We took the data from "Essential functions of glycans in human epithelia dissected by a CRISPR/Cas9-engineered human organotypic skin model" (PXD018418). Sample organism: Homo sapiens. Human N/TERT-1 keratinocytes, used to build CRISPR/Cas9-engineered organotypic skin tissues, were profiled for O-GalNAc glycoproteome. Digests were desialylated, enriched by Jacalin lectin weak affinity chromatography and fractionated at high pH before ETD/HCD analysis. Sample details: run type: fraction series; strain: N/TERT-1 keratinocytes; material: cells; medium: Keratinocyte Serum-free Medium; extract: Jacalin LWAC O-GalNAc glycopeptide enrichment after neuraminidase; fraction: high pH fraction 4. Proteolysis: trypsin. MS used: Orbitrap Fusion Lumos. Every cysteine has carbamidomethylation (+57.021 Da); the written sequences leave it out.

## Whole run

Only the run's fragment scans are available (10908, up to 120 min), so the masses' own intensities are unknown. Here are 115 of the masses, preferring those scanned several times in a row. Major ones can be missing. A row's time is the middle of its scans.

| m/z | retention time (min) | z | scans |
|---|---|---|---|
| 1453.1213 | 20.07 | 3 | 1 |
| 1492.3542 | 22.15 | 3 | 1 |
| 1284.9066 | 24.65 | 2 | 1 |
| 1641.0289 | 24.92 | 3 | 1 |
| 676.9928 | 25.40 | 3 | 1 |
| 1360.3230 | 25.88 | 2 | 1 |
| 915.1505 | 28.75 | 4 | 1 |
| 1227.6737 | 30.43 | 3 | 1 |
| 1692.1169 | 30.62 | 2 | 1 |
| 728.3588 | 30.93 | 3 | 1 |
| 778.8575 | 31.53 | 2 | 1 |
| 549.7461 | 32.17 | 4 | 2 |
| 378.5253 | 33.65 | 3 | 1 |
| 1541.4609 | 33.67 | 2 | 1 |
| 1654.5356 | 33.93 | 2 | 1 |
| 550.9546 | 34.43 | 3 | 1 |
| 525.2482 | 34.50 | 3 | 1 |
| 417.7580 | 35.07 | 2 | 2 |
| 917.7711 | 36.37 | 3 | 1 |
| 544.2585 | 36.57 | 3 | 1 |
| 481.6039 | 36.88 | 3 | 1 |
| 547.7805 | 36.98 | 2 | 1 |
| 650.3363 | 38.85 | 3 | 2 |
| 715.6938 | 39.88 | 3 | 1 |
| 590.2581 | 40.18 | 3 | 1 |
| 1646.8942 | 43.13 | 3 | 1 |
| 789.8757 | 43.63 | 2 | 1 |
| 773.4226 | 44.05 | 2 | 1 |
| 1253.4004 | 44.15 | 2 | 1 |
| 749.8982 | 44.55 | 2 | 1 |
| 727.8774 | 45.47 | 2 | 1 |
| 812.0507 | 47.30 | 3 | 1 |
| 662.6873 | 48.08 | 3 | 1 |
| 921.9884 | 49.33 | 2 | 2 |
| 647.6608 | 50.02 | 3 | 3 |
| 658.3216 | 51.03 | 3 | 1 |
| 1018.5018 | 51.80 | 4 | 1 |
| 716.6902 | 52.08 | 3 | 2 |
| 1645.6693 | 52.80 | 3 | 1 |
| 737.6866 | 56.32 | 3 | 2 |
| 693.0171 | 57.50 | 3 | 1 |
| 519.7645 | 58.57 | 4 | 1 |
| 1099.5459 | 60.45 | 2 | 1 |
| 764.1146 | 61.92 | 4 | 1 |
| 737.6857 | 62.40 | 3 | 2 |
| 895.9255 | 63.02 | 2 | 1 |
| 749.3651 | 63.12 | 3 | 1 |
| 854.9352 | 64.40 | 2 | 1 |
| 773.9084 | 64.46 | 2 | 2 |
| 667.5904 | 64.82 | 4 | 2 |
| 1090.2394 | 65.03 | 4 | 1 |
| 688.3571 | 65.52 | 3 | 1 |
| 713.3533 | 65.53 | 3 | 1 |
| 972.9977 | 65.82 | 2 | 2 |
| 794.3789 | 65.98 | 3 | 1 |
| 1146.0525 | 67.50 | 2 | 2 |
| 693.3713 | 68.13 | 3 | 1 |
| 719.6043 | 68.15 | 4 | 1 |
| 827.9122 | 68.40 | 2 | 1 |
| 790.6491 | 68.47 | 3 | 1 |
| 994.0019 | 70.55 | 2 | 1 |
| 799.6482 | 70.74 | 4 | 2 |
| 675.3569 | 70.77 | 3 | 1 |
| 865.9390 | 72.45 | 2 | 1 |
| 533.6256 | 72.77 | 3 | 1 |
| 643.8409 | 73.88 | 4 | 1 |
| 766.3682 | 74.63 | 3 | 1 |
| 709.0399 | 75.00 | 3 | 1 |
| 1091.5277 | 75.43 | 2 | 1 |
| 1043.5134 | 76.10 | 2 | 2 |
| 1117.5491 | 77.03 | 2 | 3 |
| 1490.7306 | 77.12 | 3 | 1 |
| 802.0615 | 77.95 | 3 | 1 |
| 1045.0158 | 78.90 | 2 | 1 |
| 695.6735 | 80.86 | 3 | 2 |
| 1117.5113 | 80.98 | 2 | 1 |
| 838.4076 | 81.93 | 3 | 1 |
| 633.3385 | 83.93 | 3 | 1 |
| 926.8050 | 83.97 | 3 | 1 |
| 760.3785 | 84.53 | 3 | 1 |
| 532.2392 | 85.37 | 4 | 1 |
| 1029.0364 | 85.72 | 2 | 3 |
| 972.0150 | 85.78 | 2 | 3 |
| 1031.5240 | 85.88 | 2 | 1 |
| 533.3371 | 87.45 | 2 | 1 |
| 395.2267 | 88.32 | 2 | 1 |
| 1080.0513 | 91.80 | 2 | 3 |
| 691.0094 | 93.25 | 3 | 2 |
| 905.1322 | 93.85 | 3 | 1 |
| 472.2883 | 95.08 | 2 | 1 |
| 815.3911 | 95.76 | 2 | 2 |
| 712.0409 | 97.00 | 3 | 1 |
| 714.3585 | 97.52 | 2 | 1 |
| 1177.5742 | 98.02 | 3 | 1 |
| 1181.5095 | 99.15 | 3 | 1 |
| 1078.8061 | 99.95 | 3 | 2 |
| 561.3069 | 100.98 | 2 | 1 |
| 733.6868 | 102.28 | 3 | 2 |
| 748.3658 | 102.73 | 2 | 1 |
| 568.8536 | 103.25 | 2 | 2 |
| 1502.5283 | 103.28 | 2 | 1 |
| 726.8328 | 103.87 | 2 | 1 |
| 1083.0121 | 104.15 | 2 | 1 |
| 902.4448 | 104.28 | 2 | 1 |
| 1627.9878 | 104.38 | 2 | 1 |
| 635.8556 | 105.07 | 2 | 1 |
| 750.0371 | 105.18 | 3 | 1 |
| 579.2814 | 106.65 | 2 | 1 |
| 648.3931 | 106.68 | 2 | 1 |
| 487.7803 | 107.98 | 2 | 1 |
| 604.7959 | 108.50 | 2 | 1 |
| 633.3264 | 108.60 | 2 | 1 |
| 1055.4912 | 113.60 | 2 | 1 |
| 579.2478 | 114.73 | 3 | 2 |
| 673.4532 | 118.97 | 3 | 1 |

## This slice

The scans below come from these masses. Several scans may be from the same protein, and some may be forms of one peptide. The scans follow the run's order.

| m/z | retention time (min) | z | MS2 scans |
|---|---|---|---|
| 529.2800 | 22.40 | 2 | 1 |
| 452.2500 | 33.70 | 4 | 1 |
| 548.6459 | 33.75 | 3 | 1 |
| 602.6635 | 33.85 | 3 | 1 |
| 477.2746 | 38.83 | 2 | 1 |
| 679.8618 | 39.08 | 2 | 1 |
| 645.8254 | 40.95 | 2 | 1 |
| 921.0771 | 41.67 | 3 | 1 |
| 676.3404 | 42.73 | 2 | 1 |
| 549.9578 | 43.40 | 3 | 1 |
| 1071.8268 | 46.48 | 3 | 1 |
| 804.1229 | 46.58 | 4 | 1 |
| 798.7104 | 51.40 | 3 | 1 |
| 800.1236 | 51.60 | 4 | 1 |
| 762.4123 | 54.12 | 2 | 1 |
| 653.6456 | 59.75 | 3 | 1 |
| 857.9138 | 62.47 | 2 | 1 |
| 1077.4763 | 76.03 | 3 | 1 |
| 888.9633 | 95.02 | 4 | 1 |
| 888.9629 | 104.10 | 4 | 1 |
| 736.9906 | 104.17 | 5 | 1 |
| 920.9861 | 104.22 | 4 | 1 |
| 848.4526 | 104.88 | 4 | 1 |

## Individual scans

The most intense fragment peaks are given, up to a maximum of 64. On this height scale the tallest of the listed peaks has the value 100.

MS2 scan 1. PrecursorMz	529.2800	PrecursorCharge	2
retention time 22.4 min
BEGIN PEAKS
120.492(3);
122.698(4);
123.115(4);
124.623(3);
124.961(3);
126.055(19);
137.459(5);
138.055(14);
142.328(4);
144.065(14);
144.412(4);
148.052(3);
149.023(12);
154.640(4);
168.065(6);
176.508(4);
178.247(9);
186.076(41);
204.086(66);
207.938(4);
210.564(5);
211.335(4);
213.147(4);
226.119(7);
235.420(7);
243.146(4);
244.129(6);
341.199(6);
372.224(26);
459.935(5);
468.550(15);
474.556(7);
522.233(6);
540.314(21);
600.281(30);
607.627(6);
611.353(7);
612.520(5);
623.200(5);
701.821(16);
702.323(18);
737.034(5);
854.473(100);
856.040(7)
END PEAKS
Best hit: no reliable match

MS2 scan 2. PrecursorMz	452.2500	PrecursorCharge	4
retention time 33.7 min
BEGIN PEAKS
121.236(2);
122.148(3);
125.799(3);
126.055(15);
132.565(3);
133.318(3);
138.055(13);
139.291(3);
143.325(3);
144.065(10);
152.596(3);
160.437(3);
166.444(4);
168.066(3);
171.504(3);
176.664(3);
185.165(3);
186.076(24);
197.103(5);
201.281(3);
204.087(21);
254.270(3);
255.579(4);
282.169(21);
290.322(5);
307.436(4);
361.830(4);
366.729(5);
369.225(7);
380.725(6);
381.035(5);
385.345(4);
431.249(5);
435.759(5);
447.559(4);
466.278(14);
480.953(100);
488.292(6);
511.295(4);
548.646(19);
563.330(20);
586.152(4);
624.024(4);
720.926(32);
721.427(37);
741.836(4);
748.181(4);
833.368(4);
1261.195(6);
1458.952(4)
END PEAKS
Best hit: unknown

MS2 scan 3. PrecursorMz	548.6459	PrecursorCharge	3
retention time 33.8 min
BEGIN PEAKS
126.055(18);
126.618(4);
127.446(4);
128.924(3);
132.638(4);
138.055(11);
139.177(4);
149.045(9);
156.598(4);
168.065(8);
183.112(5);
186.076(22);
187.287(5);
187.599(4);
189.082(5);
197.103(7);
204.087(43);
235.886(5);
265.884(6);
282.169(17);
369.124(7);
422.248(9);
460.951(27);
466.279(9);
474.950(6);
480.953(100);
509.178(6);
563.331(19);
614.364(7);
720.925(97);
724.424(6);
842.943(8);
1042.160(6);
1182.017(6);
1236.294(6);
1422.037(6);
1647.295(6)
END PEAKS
Best hit: none found

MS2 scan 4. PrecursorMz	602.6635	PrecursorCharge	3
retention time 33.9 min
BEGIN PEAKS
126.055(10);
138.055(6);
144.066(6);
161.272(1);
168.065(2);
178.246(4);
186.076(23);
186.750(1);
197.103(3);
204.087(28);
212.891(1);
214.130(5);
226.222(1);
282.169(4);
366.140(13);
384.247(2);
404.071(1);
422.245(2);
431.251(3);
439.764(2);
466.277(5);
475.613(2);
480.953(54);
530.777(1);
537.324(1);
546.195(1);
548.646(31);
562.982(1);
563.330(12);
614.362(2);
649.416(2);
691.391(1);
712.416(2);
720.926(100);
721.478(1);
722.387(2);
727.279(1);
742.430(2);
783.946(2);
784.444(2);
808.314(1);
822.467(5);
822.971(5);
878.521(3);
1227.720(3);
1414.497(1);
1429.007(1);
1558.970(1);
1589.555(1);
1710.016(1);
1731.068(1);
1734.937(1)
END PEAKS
Best hit: GRPPKLT(+365.13)QPPPPR, probability 90%
From: Discoidin, CUB and LCCL domain-containing protein 2 (DCBLD2, Q96PD2)
Fragment annotation: 466.277 = y4, 563.330 = y5 +P, 282.169 = y5++, 691.391 = y6 +Q, 1227.720 = y11, 614.362 = y11++, 214.130 = b2 +GR, 649.416 = b6, 878.521 = b8 +TQ, 439.764 = b8++, 197.103 = b2-NH3, 431.251 = b8-NH3++, 138.055 = HexNAc fragment oxonium, 144.066 = HexNAc fragment oxonium, 168.065 = HexNAc-2H2O oxonium, 186.076 = HexNAc-H2O oxonium, 204.087 = HexNAc oxonium, 366.140 = HexHexNAc oxonium, 480.953 = Y0+++, 548.646 = Y1+++, 720.926 = Y0++, 822.467 = Y1++, 822.971 = Y1++ iso1

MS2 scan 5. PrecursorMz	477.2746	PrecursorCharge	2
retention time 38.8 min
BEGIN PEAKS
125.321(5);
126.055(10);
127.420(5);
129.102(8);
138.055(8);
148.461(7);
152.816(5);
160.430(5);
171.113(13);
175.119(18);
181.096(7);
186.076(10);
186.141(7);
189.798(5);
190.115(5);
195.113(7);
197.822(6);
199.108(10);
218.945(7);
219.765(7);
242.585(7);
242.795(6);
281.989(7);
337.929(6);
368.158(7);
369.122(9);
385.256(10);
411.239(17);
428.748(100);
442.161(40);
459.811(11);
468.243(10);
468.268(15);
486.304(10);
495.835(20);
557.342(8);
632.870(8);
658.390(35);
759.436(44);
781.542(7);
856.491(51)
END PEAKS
Best hit: PPTTATPIR, probability 99%
From: Fibronectin (FN1, P02751)
Fragment annotation: 175.119 = y1 +R, 385.256 = y3 +PI, 486.304 = y4 +T, 557.342 = y5 +A, 658.390 = y6 +T, 759.436 = y7 +T, 856.491 = y8 +P, 428.748 = y8++, 195.113 = b2 +PP, 468.243 = b5 +TTA, 468.268 = prec-H2O++, 171.113 = int PT-CO, 181.096 = int PT-H2O, 199.108 = int PT

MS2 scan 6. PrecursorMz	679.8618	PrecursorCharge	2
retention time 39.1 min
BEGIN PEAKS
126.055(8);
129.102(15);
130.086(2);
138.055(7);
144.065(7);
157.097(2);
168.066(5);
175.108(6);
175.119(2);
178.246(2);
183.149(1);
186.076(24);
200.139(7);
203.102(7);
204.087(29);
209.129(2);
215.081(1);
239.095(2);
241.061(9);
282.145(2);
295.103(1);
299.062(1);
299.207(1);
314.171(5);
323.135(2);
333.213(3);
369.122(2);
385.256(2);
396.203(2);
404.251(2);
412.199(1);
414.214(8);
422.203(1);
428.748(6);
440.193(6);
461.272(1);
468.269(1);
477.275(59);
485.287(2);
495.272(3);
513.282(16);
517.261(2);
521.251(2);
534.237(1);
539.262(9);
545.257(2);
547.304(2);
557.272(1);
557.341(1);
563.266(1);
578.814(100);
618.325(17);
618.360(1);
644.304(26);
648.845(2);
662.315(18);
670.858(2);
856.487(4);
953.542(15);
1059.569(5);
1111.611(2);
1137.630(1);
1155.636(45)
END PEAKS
Best hit: TTPPTTATPIR with O-linked sugar of composition HexNAc1 (+203.079 Da) (unlocalised), probability 90%
From: Fibronectin (FN1, P02751)
Fragment annotation: 175.119 = y1 +R, 385.256 = y3 +PI, 557.341 = y5 +AT, 856.487 = y8 +PTT, 428.748 = y8++, 953.542 = y9 +P, 477.275 = y9++, 203.102 = b2 +TT, 468.269 = y9-H2O++, 282.145 = b3-H2O, 175.108 = a2, 138.055 = HexNAc fragment oxonium, 144.065 = HexNAc fragment oxonium, 168.066 = HexNAc-2H2O oxonium, 186.076 = HexNAc-H2O oxonium, 204.087 = HexNAc oxonium, 1155.636 = Y0

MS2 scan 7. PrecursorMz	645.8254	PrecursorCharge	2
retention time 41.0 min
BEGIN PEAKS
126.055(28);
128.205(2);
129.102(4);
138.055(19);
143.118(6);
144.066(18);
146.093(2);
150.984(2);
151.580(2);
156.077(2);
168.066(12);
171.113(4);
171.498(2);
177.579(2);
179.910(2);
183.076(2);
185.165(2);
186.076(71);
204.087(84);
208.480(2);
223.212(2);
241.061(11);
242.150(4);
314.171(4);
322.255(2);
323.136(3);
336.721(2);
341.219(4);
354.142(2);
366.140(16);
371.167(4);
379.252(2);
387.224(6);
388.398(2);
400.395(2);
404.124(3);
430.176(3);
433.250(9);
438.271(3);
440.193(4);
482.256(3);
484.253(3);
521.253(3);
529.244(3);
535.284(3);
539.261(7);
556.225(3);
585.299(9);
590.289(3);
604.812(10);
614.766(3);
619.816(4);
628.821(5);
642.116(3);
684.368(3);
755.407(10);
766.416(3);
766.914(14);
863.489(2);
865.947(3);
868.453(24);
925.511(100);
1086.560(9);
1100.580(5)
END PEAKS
Best hit: AVAVTLQSH with O-linked sugar of composition HexNAc1Hex1 (+365.132 Da) (unlocalised), probability 90%
From: Protein YIPF3 (YIPF3, Q9GZM5)
Fragment annotation: 156.077 = y1 +H, 371.167 = y3 +QS, 484.253 = y4 +L, 585.299 = y5 +T, 684.368 = y6 +V, 755.407 = y7 +A, 171.113 = b2 +AV, 242.150 = b3 +A, 341.219 = b4 +V, 354.142 = y3-NH3, 143.118 = a2, 138.055 = HexNAc fragment oxonium, 144.066 = HexNAc fragment oxonium, 168.066 = HexNAc-2H2O oxonium, 186.076 = HexNAc-H2O oxonium, 204.087 = HexNAc oxonium, 366.140 = HexHexNAc oxonium, 925.511 = Y0

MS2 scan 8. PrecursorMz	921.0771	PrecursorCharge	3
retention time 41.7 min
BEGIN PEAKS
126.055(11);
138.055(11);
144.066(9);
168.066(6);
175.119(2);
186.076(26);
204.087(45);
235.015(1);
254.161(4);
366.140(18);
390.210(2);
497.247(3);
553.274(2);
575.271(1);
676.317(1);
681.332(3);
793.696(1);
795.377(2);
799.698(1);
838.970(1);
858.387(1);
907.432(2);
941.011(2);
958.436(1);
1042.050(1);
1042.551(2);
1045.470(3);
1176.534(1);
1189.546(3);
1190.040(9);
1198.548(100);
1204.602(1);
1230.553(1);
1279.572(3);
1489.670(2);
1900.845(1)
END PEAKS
Best hit: RPGGEPSPEGTTGQSYNQYSQR plus O-linked sugar of composition HexNAc1Hex1 (+365.132 Da), site not determined, probability 90%
From: Fibronectin (FN1, P02751)
Fragment annotation: 175.119 = y1 +R, 390.210 = y3 +SQ, 553.274 = y4 +Y, 795.377 = y6 +NQ, 958.436 = y7 +Y, 1045.470 = y8 +S, 1230.553 = y10 +GQ, 1489.670 = y13 +GTT, 254.161 = b2 +RP, 497.247 = b5 +GGE, 681.332 = b7 +PS, 907.432 = b9 +PE, 676.317 = b14++, 858.387 = b17++ +SYN, 138.055 = HexNAc fragment oxonium, 144.066 = HexNAc fragment oxonium, 168.066 = HexNAc-2H2O oxonium, 186.076 = HexNAc-H2O oxonium, 204.087 = HexNAc oxonium, 366.140 = HexHexNAc oxonium, 1198.548 = Y0++

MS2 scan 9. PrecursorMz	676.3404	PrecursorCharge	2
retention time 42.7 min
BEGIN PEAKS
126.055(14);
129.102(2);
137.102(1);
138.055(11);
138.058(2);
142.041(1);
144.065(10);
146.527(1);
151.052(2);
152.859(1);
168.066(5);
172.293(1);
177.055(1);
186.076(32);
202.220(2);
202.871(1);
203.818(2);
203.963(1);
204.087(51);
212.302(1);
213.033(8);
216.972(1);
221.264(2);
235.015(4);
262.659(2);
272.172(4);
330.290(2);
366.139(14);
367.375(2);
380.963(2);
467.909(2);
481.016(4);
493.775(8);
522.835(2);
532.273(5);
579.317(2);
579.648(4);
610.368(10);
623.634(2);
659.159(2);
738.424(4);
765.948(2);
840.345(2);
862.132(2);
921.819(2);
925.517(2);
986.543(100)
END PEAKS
Best hit: FT(+365.13)QPLQPR, probability 90%
From: Discoidin, CUB and LCCL domain-containing protein 2 (DCBLD2, Q96PD2)
Fragment annotation: 272.172 = y2 +PR, 610.368 = y5 +PLQ, 738.424 = y6 +Q, 138.055 = HexNAc fragment oxonium, 144.065 = HexNAc fragment oxonium, 168.066 = HexNAc-2H2O oxonium, 186.076 = HexNAc-H2O oxonium, 204.087 = HexNAc oxonium, 366.139 = HexHexNAc oxonium, 493.775 = Y0++, 986.543 = Y0

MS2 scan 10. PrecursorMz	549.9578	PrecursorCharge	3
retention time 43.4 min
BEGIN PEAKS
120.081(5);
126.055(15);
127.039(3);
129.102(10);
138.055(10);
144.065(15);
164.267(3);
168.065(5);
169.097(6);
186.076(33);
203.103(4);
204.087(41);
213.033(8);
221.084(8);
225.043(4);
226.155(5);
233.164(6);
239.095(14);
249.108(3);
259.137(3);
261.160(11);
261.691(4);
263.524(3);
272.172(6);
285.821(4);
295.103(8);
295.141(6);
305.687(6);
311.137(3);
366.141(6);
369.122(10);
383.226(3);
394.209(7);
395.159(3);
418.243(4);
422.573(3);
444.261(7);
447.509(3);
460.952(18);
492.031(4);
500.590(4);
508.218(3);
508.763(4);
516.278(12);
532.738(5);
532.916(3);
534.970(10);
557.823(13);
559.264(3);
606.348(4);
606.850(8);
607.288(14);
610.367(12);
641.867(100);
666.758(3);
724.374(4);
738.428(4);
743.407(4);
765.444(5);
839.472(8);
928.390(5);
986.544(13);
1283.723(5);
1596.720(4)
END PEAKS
Best hit: APKFT(+365.13)QPLQPR, probability 90%
From: Discoidin, CUB and LCCL domain-containing protein 2 (DCBLD2, Q96PD2)
Fragment annotation: 272.172 = y2 +PR, 610.367 = y5 +PLQ, 305.687 = y5++, 738.428 = y6 +Q, 839.472 = y7 +T, 986.544 = y8 +F, 557.823 = y9++ +K, 606.348 = y10++ +P, 169.097 = b2 +AP, 444.261 = b4 +KF, 138.055 = HexNAc fragment oxonium, 144.065 = HexNAc fragment oxonium, 168.065 = HexNAc-2H2O oxonium, 186.076 = HexNAc-H2O oxonium, 204.087 = HexNAc oxonium, 366.141 = HexHexNAc oxonium, 641.867 = Y0++, 743.407 = Y1++, 226.155 = int PK, 120.081 = imm F

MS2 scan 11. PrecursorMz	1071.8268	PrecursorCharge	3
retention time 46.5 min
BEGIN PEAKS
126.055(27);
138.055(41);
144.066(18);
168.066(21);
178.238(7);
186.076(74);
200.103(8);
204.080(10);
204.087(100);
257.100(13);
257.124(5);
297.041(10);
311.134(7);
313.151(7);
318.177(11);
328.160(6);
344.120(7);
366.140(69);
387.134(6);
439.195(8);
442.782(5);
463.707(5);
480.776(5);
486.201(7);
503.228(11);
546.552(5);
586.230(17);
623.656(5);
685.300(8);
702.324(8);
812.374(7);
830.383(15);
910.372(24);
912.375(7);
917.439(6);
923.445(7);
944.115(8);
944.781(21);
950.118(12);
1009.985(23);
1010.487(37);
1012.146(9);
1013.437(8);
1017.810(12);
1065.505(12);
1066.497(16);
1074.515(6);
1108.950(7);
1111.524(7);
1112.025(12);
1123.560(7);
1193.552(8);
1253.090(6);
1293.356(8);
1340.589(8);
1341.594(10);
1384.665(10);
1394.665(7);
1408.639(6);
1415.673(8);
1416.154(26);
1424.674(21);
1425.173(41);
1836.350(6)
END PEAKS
Best hit: none found

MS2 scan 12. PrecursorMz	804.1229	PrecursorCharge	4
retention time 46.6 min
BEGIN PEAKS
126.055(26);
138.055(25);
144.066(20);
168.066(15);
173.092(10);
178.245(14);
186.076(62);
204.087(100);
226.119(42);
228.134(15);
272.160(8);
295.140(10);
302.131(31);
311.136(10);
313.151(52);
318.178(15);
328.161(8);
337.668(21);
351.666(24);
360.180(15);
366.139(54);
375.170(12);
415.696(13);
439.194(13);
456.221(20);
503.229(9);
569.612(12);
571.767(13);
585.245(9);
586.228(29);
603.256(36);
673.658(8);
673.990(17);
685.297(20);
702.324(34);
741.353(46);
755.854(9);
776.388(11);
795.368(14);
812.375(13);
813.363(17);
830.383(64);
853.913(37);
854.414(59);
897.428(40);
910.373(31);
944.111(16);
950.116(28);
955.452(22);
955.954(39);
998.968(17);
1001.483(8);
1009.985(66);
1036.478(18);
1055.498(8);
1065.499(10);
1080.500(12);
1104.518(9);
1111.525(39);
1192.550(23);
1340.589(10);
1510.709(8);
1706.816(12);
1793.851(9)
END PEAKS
Best hit: QAQQM(+15.99)VQPQSPVAVSQSKPGCYDNGK with O-linked sugar of composition HexNAc1Hex1 (+365.132 Da) (unlocalised), probability 90%
From: Fibronectin (FN1, P02751)
Fragment annotation: 318.178 = y3 +NGK, 910.373 = y8, 1340.589 = y12, 1510.709 = y14 +AV, 755.854 = y14++, 1706.816 = y16 +PV, 853.913 = y16++, 569.612 = y16+++, 1793.851 = y17 +S, 897.428 = y17++, 1009.985 = y19++ +PQ, 673.658 = y19+++, 328.161 = b3 +QAQ, 456.221 = b4 +Q, 603.256 = b5 +M(+15.99), 702.324 = b6 +V, 830.383 = b7 +Q, 1055.498 = b9 +PQ, 1065.499 = y20-NH3++, 311.136 = b3-NH3, 439.194 = b4-NH3, 585.245 = b5-H2O, 586.228 = b5-NH3, 685.297 = b6-NH3, 812.375 = b7-H2O, 813.363 = b7-NH3, 138.055 = HexNAc fragment oxonium, 144.066 = HexNAc fragment oxonium, 168.066 = HexNAc-2H2O oxonium, 186.076 = HexNAc-H2O oxonium, 204.087 = HexNAc oxonium, 366.139 = HexHexNAc oxonium, 950.116 = Y0+++, 226.119 = int QP, 228.134 = int VQ, 295.140 = int PQS-H2O, 313.151 = int PQS, 375.170 = int QM(+15.99)V, 503.229 = int QQM(+15.99)V, 673.990 = y19+++ iso1, 854.414 = y16++ iso1

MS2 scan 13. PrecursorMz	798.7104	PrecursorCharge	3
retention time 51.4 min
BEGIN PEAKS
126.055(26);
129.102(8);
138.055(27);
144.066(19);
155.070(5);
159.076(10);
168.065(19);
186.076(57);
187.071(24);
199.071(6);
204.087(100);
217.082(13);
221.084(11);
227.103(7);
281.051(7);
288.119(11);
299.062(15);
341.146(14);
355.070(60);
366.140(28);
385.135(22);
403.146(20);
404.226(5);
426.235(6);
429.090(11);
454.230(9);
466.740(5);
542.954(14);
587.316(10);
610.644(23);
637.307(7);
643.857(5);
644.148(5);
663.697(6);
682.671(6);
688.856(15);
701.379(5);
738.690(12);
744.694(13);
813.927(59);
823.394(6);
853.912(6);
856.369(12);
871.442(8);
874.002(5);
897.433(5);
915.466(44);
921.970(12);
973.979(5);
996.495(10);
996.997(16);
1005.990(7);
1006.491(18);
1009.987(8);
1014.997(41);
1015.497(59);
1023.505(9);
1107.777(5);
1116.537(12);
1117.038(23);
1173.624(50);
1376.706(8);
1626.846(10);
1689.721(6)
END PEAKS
Best hit: unidentified

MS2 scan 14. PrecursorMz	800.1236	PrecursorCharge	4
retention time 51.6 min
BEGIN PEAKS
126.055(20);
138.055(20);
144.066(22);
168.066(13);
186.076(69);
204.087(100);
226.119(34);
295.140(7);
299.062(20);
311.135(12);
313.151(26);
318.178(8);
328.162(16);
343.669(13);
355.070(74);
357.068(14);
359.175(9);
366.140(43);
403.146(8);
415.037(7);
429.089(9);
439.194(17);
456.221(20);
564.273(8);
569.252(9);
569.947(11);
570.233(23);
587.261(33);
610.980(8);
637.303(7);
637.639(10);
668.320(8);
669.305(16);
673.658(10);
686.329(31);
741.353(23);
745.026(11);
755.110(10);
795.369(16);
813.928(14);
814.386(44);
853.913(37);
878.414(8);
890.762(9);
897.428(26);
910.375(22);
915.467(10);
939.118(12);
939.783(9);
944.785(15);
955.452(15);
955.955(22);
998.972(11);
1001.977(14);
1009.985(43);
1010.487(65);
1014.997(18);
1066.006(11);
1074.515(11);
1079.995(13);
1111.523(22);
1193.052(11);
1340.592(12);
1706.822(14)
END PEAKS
Best hit: QAQQMVQPQSPVAVSQSKPGCYDNGK with O-linked sugar of composition HexNAc1Hex1 (+365.132 Da); the site is not settled, probability 90%
From: Fibronectin (FN1, P02751)
Fragment annotation: 318.178 = y3 +NGK, 910.375 = y8, 1340.592 = y12, 1706.822 = y16, 853.913 = y16++, 897.428 = y17++ +S, 1009.985 = y19++ +PQ, 673.658 = y19+++, 878.414 = y24+++, 328.162 = b3 +QAQ, 456.221 = b4 +Q, 587.261 = b5 +M, 686.329 = b6 +V, 814.386 = b7 +Q, 311.135 = b3-NH3, 439.194 = b4-NH3, 569.252 = b5-H2O, 570.233 = b5-NH3, 668.320 = b6-H2O, 669.305 = b6-NH3, 138.055 = HexNAc fragment oxonium, 144.066 = HexNAc fragment oxonium, 168.066 = HexNAc-2H2O oxonium, 186.076 = HexNAc-H2O oxonium, 204.087 = HexNAc oxonium, 366.140 = HexHexNAc oxonium, 944.785 = Y0+++, 226.119 = int QP, 295.140 = int PQS-H2O, 313.151 = int PQS, 359.175 = int QMV, 1010.487 = y19++ iso1

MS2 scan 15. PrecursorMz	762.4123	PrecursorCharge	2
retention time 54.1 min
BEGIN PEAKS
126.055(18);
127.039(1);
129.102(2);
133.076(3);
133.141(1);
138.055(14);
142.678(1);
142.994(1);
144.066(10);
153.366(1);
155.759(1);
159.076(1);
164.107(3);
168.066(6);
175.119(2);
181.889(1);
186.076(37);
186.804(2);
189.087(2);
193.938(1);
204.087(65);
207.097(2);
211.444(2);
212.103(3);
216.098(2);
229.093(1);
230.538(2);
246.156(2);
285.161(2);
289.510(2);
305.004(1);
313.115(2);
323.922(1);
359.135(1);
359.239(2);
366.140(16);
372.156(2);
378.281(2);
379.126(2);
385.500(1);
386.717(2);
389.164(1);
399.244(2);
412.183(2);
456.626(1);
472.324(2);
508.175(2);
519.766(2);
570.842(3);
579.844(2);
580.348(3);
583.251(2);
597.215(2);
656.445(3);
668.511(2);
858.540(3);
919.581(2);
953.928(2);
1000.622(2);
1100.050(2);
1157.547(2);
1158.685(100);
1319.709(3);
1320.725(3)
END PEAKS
Best hit: ASAATTAILIAR plus O-linked sugar of composition HexNAc1Hex1 (+365.132 Da), site not determined, probability 90%
From: Glia-derived nexin (SERPINE2, P07093)
Fragment annotation: 175.119 = y1 +R, 246.156 = y2 +A, 359.239 = y3 +I, 472.324 = y4 +L, 656.445 = y6 +AI, 858.540 = y8 +TT, 1000.622 = y10 +AA, 159.076 = b2 +AS, 212.103 = b3-H2O, 138.055 = HexNAc fragment oxonium, 144.066 = HexNAc fragment oxonium, 168.066 = HexNAc-2H2O oxonium, 186.076 = HexNAc-H2O oxonium, 204.087 = HexNAc oxonium, 366.140 = HexHexNAc oxonium, 579.844 = Y0++, 1158.685 = Y0, 580.348 = Y0++ iso1

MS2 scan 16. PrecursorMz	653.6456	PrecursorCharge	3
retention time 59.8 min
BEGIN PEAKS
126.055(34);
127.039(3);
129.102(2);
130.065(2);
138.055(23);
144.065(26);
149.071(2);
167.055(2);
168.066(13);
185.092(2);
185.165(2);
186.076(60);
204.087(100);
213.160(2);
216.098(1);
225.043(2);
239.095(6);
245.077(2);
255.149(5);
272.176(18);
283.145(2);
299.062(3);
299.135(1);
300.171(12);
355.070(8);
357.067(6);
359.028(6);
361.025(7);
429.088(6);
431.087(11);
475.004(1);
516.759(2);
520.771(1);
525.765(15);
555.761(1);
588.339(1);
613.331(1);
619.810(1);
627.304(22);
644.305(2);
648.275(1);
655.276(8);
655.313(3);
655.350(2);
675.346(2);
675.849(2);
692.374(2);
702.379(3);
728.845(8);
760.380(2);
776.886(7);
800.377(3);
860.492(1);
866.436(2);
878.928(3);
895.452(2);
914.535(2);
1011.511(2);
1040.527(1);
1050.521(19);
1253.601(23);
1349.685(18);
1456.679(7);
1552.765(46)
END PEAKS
Best hit: no peptide assigned

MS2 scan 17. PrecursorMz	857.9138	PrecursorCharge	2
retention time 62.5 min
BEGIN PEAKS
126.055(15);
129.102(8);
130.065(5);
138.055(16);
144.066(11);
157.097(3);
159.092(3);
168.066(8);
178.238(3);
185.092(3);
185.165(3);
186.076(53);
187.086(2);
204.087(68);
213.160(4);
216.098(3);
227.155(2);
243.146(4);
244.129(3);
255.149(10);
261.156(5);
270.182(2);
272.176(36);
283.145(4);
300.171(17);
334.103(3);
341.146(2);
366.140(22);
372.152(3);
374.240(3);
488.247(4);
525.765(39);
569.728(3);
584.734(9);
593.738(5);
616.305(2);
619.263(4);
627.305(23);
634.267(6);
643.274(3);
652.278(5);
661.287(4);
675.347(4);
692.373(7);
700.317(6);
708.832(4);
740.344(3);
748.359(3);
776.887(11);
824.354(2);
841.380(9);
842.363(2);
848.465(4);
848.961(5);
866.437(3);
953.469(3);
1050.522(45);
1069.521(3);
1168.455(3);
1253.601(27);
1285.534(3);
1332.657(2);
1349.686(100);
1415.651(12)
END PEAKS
Best hit: unknown

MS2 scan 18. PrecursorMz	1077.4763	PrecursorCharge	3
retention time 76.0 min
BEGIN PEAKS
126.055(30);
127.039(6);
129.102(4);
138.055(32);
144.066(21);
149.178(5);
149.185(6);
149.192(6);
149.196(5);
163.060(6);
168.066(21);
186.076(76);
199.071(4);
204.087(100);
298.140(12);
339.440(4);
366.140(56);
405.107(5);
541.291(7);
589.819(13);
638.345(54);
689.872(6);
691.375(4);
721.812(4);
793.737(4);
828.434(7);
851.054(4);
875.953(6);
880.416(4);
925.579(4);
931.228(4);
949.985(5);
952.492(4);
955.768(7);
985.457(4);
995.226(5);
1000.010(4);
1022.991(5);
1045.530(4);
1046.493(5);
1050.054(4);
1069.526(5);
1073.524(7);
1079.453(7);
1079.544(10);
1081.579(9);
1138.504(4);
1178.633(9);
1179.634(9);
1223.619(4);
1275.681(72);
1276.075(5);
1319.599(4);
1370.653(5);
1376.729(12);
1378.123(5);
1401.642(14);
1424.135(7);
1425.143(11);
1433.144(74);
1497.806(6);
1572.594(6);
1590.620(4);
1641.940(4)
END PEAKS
Best hit: not identified

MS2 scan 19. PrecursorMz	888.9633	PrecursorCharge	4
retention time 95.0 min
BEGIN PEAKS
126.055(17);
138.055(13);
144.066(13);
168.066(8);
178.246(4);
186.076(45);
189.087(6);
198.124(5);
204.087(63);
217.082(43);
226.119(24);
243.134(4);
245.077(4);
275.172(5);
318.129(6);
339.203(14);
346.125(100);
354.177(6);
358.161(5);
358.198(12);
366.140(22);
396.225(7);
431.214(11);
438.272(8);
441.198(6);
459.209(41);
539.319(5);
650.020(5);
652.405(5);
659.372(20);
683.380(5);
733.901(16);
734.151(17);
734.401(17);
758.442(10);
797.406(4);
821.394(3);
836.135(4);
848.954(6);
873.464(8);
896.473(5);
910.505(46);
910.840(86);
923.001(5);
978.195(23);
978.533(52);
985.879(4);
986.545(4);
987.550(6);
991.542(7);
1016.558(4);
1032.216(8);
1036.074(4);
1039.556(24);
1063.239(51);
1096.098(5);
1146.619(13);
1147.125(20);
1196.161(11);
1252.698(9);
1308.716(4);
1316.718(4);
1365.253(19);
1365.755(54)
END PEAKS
Best hit: TDELPQLVTLPHPNLHGPEILDVPSTVQK with O-linked sugar of composition HexNAc1Hex1 (+365.132 Da) (unlocalised), probability 90%
From: Fibronectin (FN1, P02751)
Fragment annotation: 275.172 = y2 +QK, 659.372 = y6, 758.442 = y7 +V, 873.464 = y8 +D, 986.545 = y9 +L, 1039.556 = y19++, 1096.098 = y20++ +L, 1146.619 = y21++ +T, 1196.161 = y22++ +V, 1252.698 = y23++ +L, 1316.718 = y24++ +Q, 1365.253 = y25++ +P, 910.505 = y25+++, 217.082 = b2 +TD, 346.125 = b3 +E, 459.209 = b4 +L, 797.406 = b7 +PQL, 896.473 = b8 +V, 1308.716 = y12-NH3, 441.198 = b4-H2O, 189.087 = a2, 318.129 = a3, 431.214 = a4, 138.055 = HexNAc fragment oxonium, 144.066 = HexNAc fragment oxonium, 168.066 = HexNAc-2H2O oxonium, 186.076 = HexNAc-H2O oxonium, 204.087 = HexNAc oxonium, 366.140 = HexHexNAc oxonium, 1063.239 = Y0+++, 198.124 = int PQ-CO, 226.119 = int PQ, 243.134 = int EL, 245.077 = int DE, 339.203 = int LPQ, 358.161 = int DEL, 438.272 = int PQLV, 539.319 = int PQLVT, 652.405 = int PQLVTL, 910.840 = y25+++ iso1, 1147.125 = y21++ iso1, 1365.755 = y25++ iso1

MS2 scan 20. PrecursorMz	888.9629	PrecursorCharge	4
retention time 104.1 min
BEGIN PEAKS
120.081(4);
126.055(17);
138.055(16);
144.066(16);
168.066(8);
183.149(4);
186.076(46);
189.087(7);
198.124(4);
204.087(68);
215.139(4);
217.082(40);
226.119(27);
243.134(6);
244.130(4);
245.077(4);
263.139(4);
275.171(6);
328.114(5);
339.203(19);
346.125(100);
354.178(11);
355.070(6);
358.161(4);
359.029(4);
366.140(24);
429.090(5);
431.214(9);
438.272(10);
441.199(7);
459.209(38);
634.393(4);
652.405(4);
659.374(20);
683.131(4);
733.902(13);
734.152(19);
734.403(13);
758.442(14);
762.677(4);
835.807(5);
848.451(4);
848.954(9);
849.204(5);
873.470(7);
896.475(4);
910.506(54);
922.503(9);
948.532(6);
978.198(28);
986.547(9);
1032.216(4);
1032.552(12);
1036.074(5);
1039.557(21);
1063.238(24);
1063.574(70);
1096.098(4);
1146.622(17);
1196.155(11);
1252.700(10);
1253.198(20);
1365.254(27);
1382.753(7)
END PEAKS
Best hit: TDELPQLVTLPHPNLHGPEILDVPSTVQK, carrying O-linked sugar of composition HexNAc1Hex1 (+365.132 Da) at an undetermined site, probability 90%
From: Fibronectin (FN1, P02751)
Fragment annotation: 275.171 = y2 +QK, 659.374 = y6, 758.442 = y7 +V, 873.470 = y8 +D, 986.547 = y9 +L, 1382.753 = y13, 922.503 = y17++, 1039.557 = y19++ +PH, 1096.098 = y20++ +L, 1146.622 = y21++ +T, 1196.155 = y22++ +V, 1252.700 = y23++ +L, 1365.254 = y25++ +PQ, 910.506 = y25+++, 217.082 = b2 +TD, 346.125 = b3 +E, 459.209 = b4 +L, 896.475 = b8, 328.114 = b3-H2O, 441.199 = b4-H2O, 189.087 = a2, 431.214 = a4, 138.055 = HexNAc fragment oxonium, 144.066 = HexNAc fragment oxonium, 168.066 = HexNAc-2H2O oxonium, 186.076 = HexNAc-H2O oxonium, 204.087 = HexNAc oxonium, 366.140 = HexHexNAc oxonium, 848.451 = Y1++++, 1063.238 = Y0+++, 198.124 = int PQ-CO, 215.139 = int TL, 226.119 = int PQ, 243.134 = int EL, 245.077 = int DE, 339.203 = int LPQ, 358.161 = int DEL, 438.272 = int PQLV, 652.405 = int PQLVTL, 1063.574 = Y0+++ iso1, 1253.198 = y23++ iso1

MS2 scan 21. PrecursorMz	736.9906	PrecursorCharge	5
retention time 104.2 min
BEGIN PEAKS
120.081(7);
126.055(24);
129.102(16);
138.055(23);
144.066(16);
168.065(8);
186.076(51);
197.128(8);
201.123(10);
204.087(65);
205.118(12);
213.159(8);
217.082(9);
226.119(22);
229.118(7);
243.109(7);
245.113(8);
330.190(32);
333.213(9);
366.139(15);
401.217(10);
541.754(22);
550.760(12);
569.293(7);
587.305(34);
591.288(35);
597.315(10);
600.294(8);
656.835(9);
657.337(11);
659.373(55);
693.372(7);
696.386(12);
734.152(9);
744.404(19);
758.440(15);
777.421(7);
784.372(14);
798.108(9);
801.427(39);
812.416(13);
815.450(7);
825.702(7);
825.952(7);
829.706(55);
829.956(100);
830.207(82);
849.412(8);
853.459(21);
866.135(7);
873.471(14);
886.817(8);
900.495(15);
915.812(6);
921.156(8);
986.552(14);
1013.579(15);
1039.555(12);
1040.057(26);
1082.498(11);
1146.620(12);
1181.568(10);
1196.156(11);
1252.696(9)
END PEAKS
Best hit: no reliable match

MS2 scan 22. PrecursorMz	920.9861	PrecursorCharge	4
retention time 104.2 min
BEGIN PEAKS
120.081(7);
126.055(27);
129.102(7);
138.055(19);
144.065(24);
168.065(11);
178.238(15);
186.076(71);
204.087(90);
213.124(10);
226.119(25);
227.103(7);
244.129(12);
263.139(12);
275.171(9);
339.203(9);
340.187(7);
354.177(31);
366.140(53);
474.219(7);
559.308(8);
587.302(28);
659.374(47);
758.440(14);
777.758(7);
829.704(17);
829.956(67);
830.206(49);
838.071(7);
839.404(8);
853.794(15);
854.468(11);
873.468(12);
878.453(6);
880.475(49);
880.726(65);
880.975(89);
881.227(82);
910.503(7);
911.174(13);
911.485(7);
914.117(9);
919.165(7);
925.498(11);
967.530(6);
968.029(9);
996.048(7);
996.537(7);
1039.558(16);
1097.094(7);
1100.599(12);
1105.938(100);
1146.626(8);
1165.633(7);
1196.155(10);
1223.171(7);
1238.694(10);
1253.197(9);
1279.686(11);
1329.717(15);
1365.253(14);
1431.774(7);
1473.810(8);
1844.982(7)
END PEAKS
Best hit: KTDELPQLVTLPHPNLHGPEILDVPSTVQK, carrying O-linked sugar of composition HexNAc1Hex1 (+365.132 Da) at an undetermined site, probability 90%
From: Fibronectin (FN1, P02751)
Fragment annotation: 275.171 = y2 +QK, 659.374 = y6, 758.440 = y7 +V, 873.468 = y8 +D, 1039.558 = y19++, 1146.626 = y21++ +TL, 1196.155 = y22++ +V, 1365.253 = y25++ +PQL, 910.503 = y25+++, 474.219 = b4, 587.302 = b5 +L, 925.498 = b8 +PQL, 1238.694 = b11 +VTL, 967.530 = b17++, 996.048 = b18++ +G, 1165.633 = b21++ +PEI, 1279.686 = b23++ +LD, 129.102 = y1-H2O, 213.124 = b2-NH3, 559.308 = a5, 138.055 = HexNAc fragment oxonium, 144.065 = HexNAc fragment oxonium, 168.065 = HexNAc-2H2O oxonium, 186.076 = HexNAc-H2O oxonium, 204.087 = HexNAc oxonium, 366.140 = HexHexNAc oxonium, 829.704 = Y0++++, 880.475 = Y1++++, 1105.938 = Y0+++, 226.119 = int PQ, 227.103 = int PE, 339.203 = int LPQ, 340.187 = int ELP, 829.956 = Y0++++ iso1, 830.206 = Y0++++ iso2, 880.726 = Y1++++ iso1, 880.975 = Y1++++ iso2, 881.227 = Y1++++ iso3, 968.029 = b17++ iso1

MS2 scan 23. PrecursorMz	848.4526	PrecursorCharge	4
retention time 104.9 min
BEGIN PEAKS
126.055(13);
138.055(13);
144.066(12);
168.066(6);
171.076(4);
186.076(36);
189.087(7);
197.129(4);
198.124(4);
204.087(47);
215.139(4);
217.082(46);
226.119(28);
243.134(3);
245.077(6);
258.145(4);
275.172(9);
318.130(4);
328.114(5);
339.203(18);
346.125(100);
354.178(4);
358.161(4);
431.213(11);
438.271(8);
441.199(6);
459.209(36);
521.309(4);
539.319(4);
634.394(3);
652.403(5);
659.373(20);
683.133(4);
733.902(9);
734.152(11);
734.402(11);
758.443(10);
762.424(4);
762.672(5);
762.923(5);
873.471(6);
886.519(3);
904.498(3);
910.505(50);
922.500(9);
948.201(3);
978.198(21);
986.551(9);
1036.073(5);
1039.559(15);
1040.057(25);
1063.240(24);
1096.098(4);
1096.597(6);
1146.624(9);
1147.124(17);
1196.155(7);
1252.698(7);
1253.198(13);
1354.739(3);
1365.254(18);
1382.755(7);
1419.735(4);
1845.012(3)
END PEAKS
Best hit: TDELPQLVTLPHPNLHGPEILDVPSTVQK + O-linked sugar of composition HexNAc1 (+203.079 Da) (site open), probability 90%
From: Fibronectin (FN1, P02751)
Fragment annotation: 275.172 = y2 +QK, 659.373 = y6, 758.443 = y7 +V, 873.471 = y8 +D, 986.551 = y9 +L, 1382.755 = y13, 922.500 = y17++, 1039.559 = y19++ +PH, 1096.098 = y20++ +L, 1146.624 = y21++ +T, 1196.155 = y22++ +V, 1252.698 = y23++ +L, 1365.254 = y25++ +PQ, 910.505 = y25+++, 948.201 = y26+++ +L, 217.082 = b2 +TD, 346.125 = b3 +E, 459.209 = b4 +L, 258.145 = y2-NH3, 328.114 = b3-H2O, 441.199 = b4-H2O, 189.087 = a2, 318.130 = a3, 431.213 = a4, 138.055 = HexNAc fragment oxonium, 144.066 = HexNAc fragment oxonium, 168.066 = HexNAc-2H2O oxonium, 186.076 = HexNAc-H2O oxonium, 204.087 = HexNAc oxonium, 1063.240 = Y0+++, 197.129 = int VP, 198.124 = int PQ-CO, 215.139 = int TL, 226.119 = int PQ, 243.134 = int EL, 245.077 = int DE, 339.203 = int LPQ, 358.161 = int DEL, 438.271 = int PQLV, 539.319 = int PQLVT, 652.403 = int PQLVTL, 1040.057 = y19++ iso1, 1096.597 = y20++ iso1, 1147.124 = y21++ iso1, 1253.198 = y23++ iso1

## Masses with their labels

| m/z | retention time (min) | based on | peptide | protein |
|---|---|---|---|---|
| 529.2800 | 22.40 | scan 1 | unknown | - |
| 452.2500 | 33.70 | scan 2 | unknown | - |
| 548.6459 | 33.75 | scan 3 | unknown | - |
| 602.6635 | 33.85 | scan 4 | GRPPKLT(+365.13)QPPPPR | DCBLD2 |
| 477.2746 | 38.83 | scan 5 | PPTTATPIR | FN1 |
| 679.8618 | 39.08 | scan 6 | TTPPTTATPIR and O-linked sugar of composition HexNAc1 (+203.079 Da), position not fixed by the fragments | FN1 |
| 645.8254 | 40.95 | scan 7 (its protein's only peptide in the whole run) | AVAVTLQSH with O-linked sugar of composition HexNAc1Hex1 (+365.132 Da); the site is not settled | YIPF3 (rests on one peptide) |
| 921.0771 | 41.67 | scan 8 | RPGGEPSPEGTTGQSYNQYSQR with O-linked sugar of composition HexNAc1Hex1 (+365.132 Da) (unlocalised) | FN1 |
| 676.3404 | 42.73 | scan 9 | FT(+365.13)QPLQPR | DCBLD2 |
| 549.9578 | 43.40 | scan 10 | APKFT(+365.13)QPLQPR | DCBLD2 |
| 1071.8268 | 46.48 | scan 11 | unknown | - |
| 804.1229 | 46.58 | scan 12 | QAQQM(+15.99)VQPQSPVAVSQSKPGCYDNGK with O-linked sugar of composition HexNAc1Hex1 (+365.132 Da) (unlocalised) | FN1 |
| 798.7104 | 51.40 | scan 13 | unknown | - |
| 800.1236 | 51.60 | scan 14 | QAQQMVQPQSPVAVSQSKPGCYDNGK, carrying O-linked sugar of composition HexNAc1Hex1 (+365.132 Da) at an undetermined site | FN1 |
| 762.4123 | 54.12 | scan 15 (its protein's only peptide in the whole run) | ASAATTAILIAR, carrying O-linked sugar of composition HexNAc1Hex1 (+365.132 Da) at an undetermined site | SERPINE2 (rests on one peptide) |
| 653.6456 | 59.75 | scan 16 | unknown | - |
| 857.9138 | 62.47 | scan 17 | unknown | - |
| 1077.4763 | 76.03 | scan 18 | unknown | - |
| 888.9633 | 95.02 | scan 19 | TDELPQLVTLPHPNLHGPEILDVPSTVQK + O-linked sugar of composition HexNAc1Hex1 (+365.132 Da) (site open) | FN1 |
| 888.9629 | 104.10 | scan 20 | TDELPQLVTLPHPNLHGPEILDVPSTVQK with O-linked sugar of composition HexNAc1Hex1 (+365.132 Da) (unlocalised) | FN1 |
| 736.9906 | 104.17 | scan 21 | unknown | - |
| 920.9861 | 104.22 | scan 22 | KTDELPQLVTLPHPNLHGPEILDVPSTVQK and O-linked sugar of composition HexNAc1Hex1 (+365.132 Da), position not fixed by the fragments | FN1 |
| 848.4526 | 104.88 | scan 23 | TDELPQLVTLPHPNLHGPEILDVPSTVQK plus O-linked sugar of composition HexNAc1 (+203.079 Da), site not determined | FN1 |

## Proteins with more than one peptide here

- Scans 4, 9 and 10: 3 peptides of Discoidin, CUB and LCCL domain-containing protein 2 (DCBLD2, Q96PD2). These scans cover residues 455-467 and 486-496 of its 775 residues.
- Scans 5, 6, 8, 12, 14, 19, 20, 22 and 23: 6 peptides of Fibronectin (FN1, P02751). These scans cover residues 32-57, 2081-2110, 2151-2161 and 2426-2447 of its 2477 residues.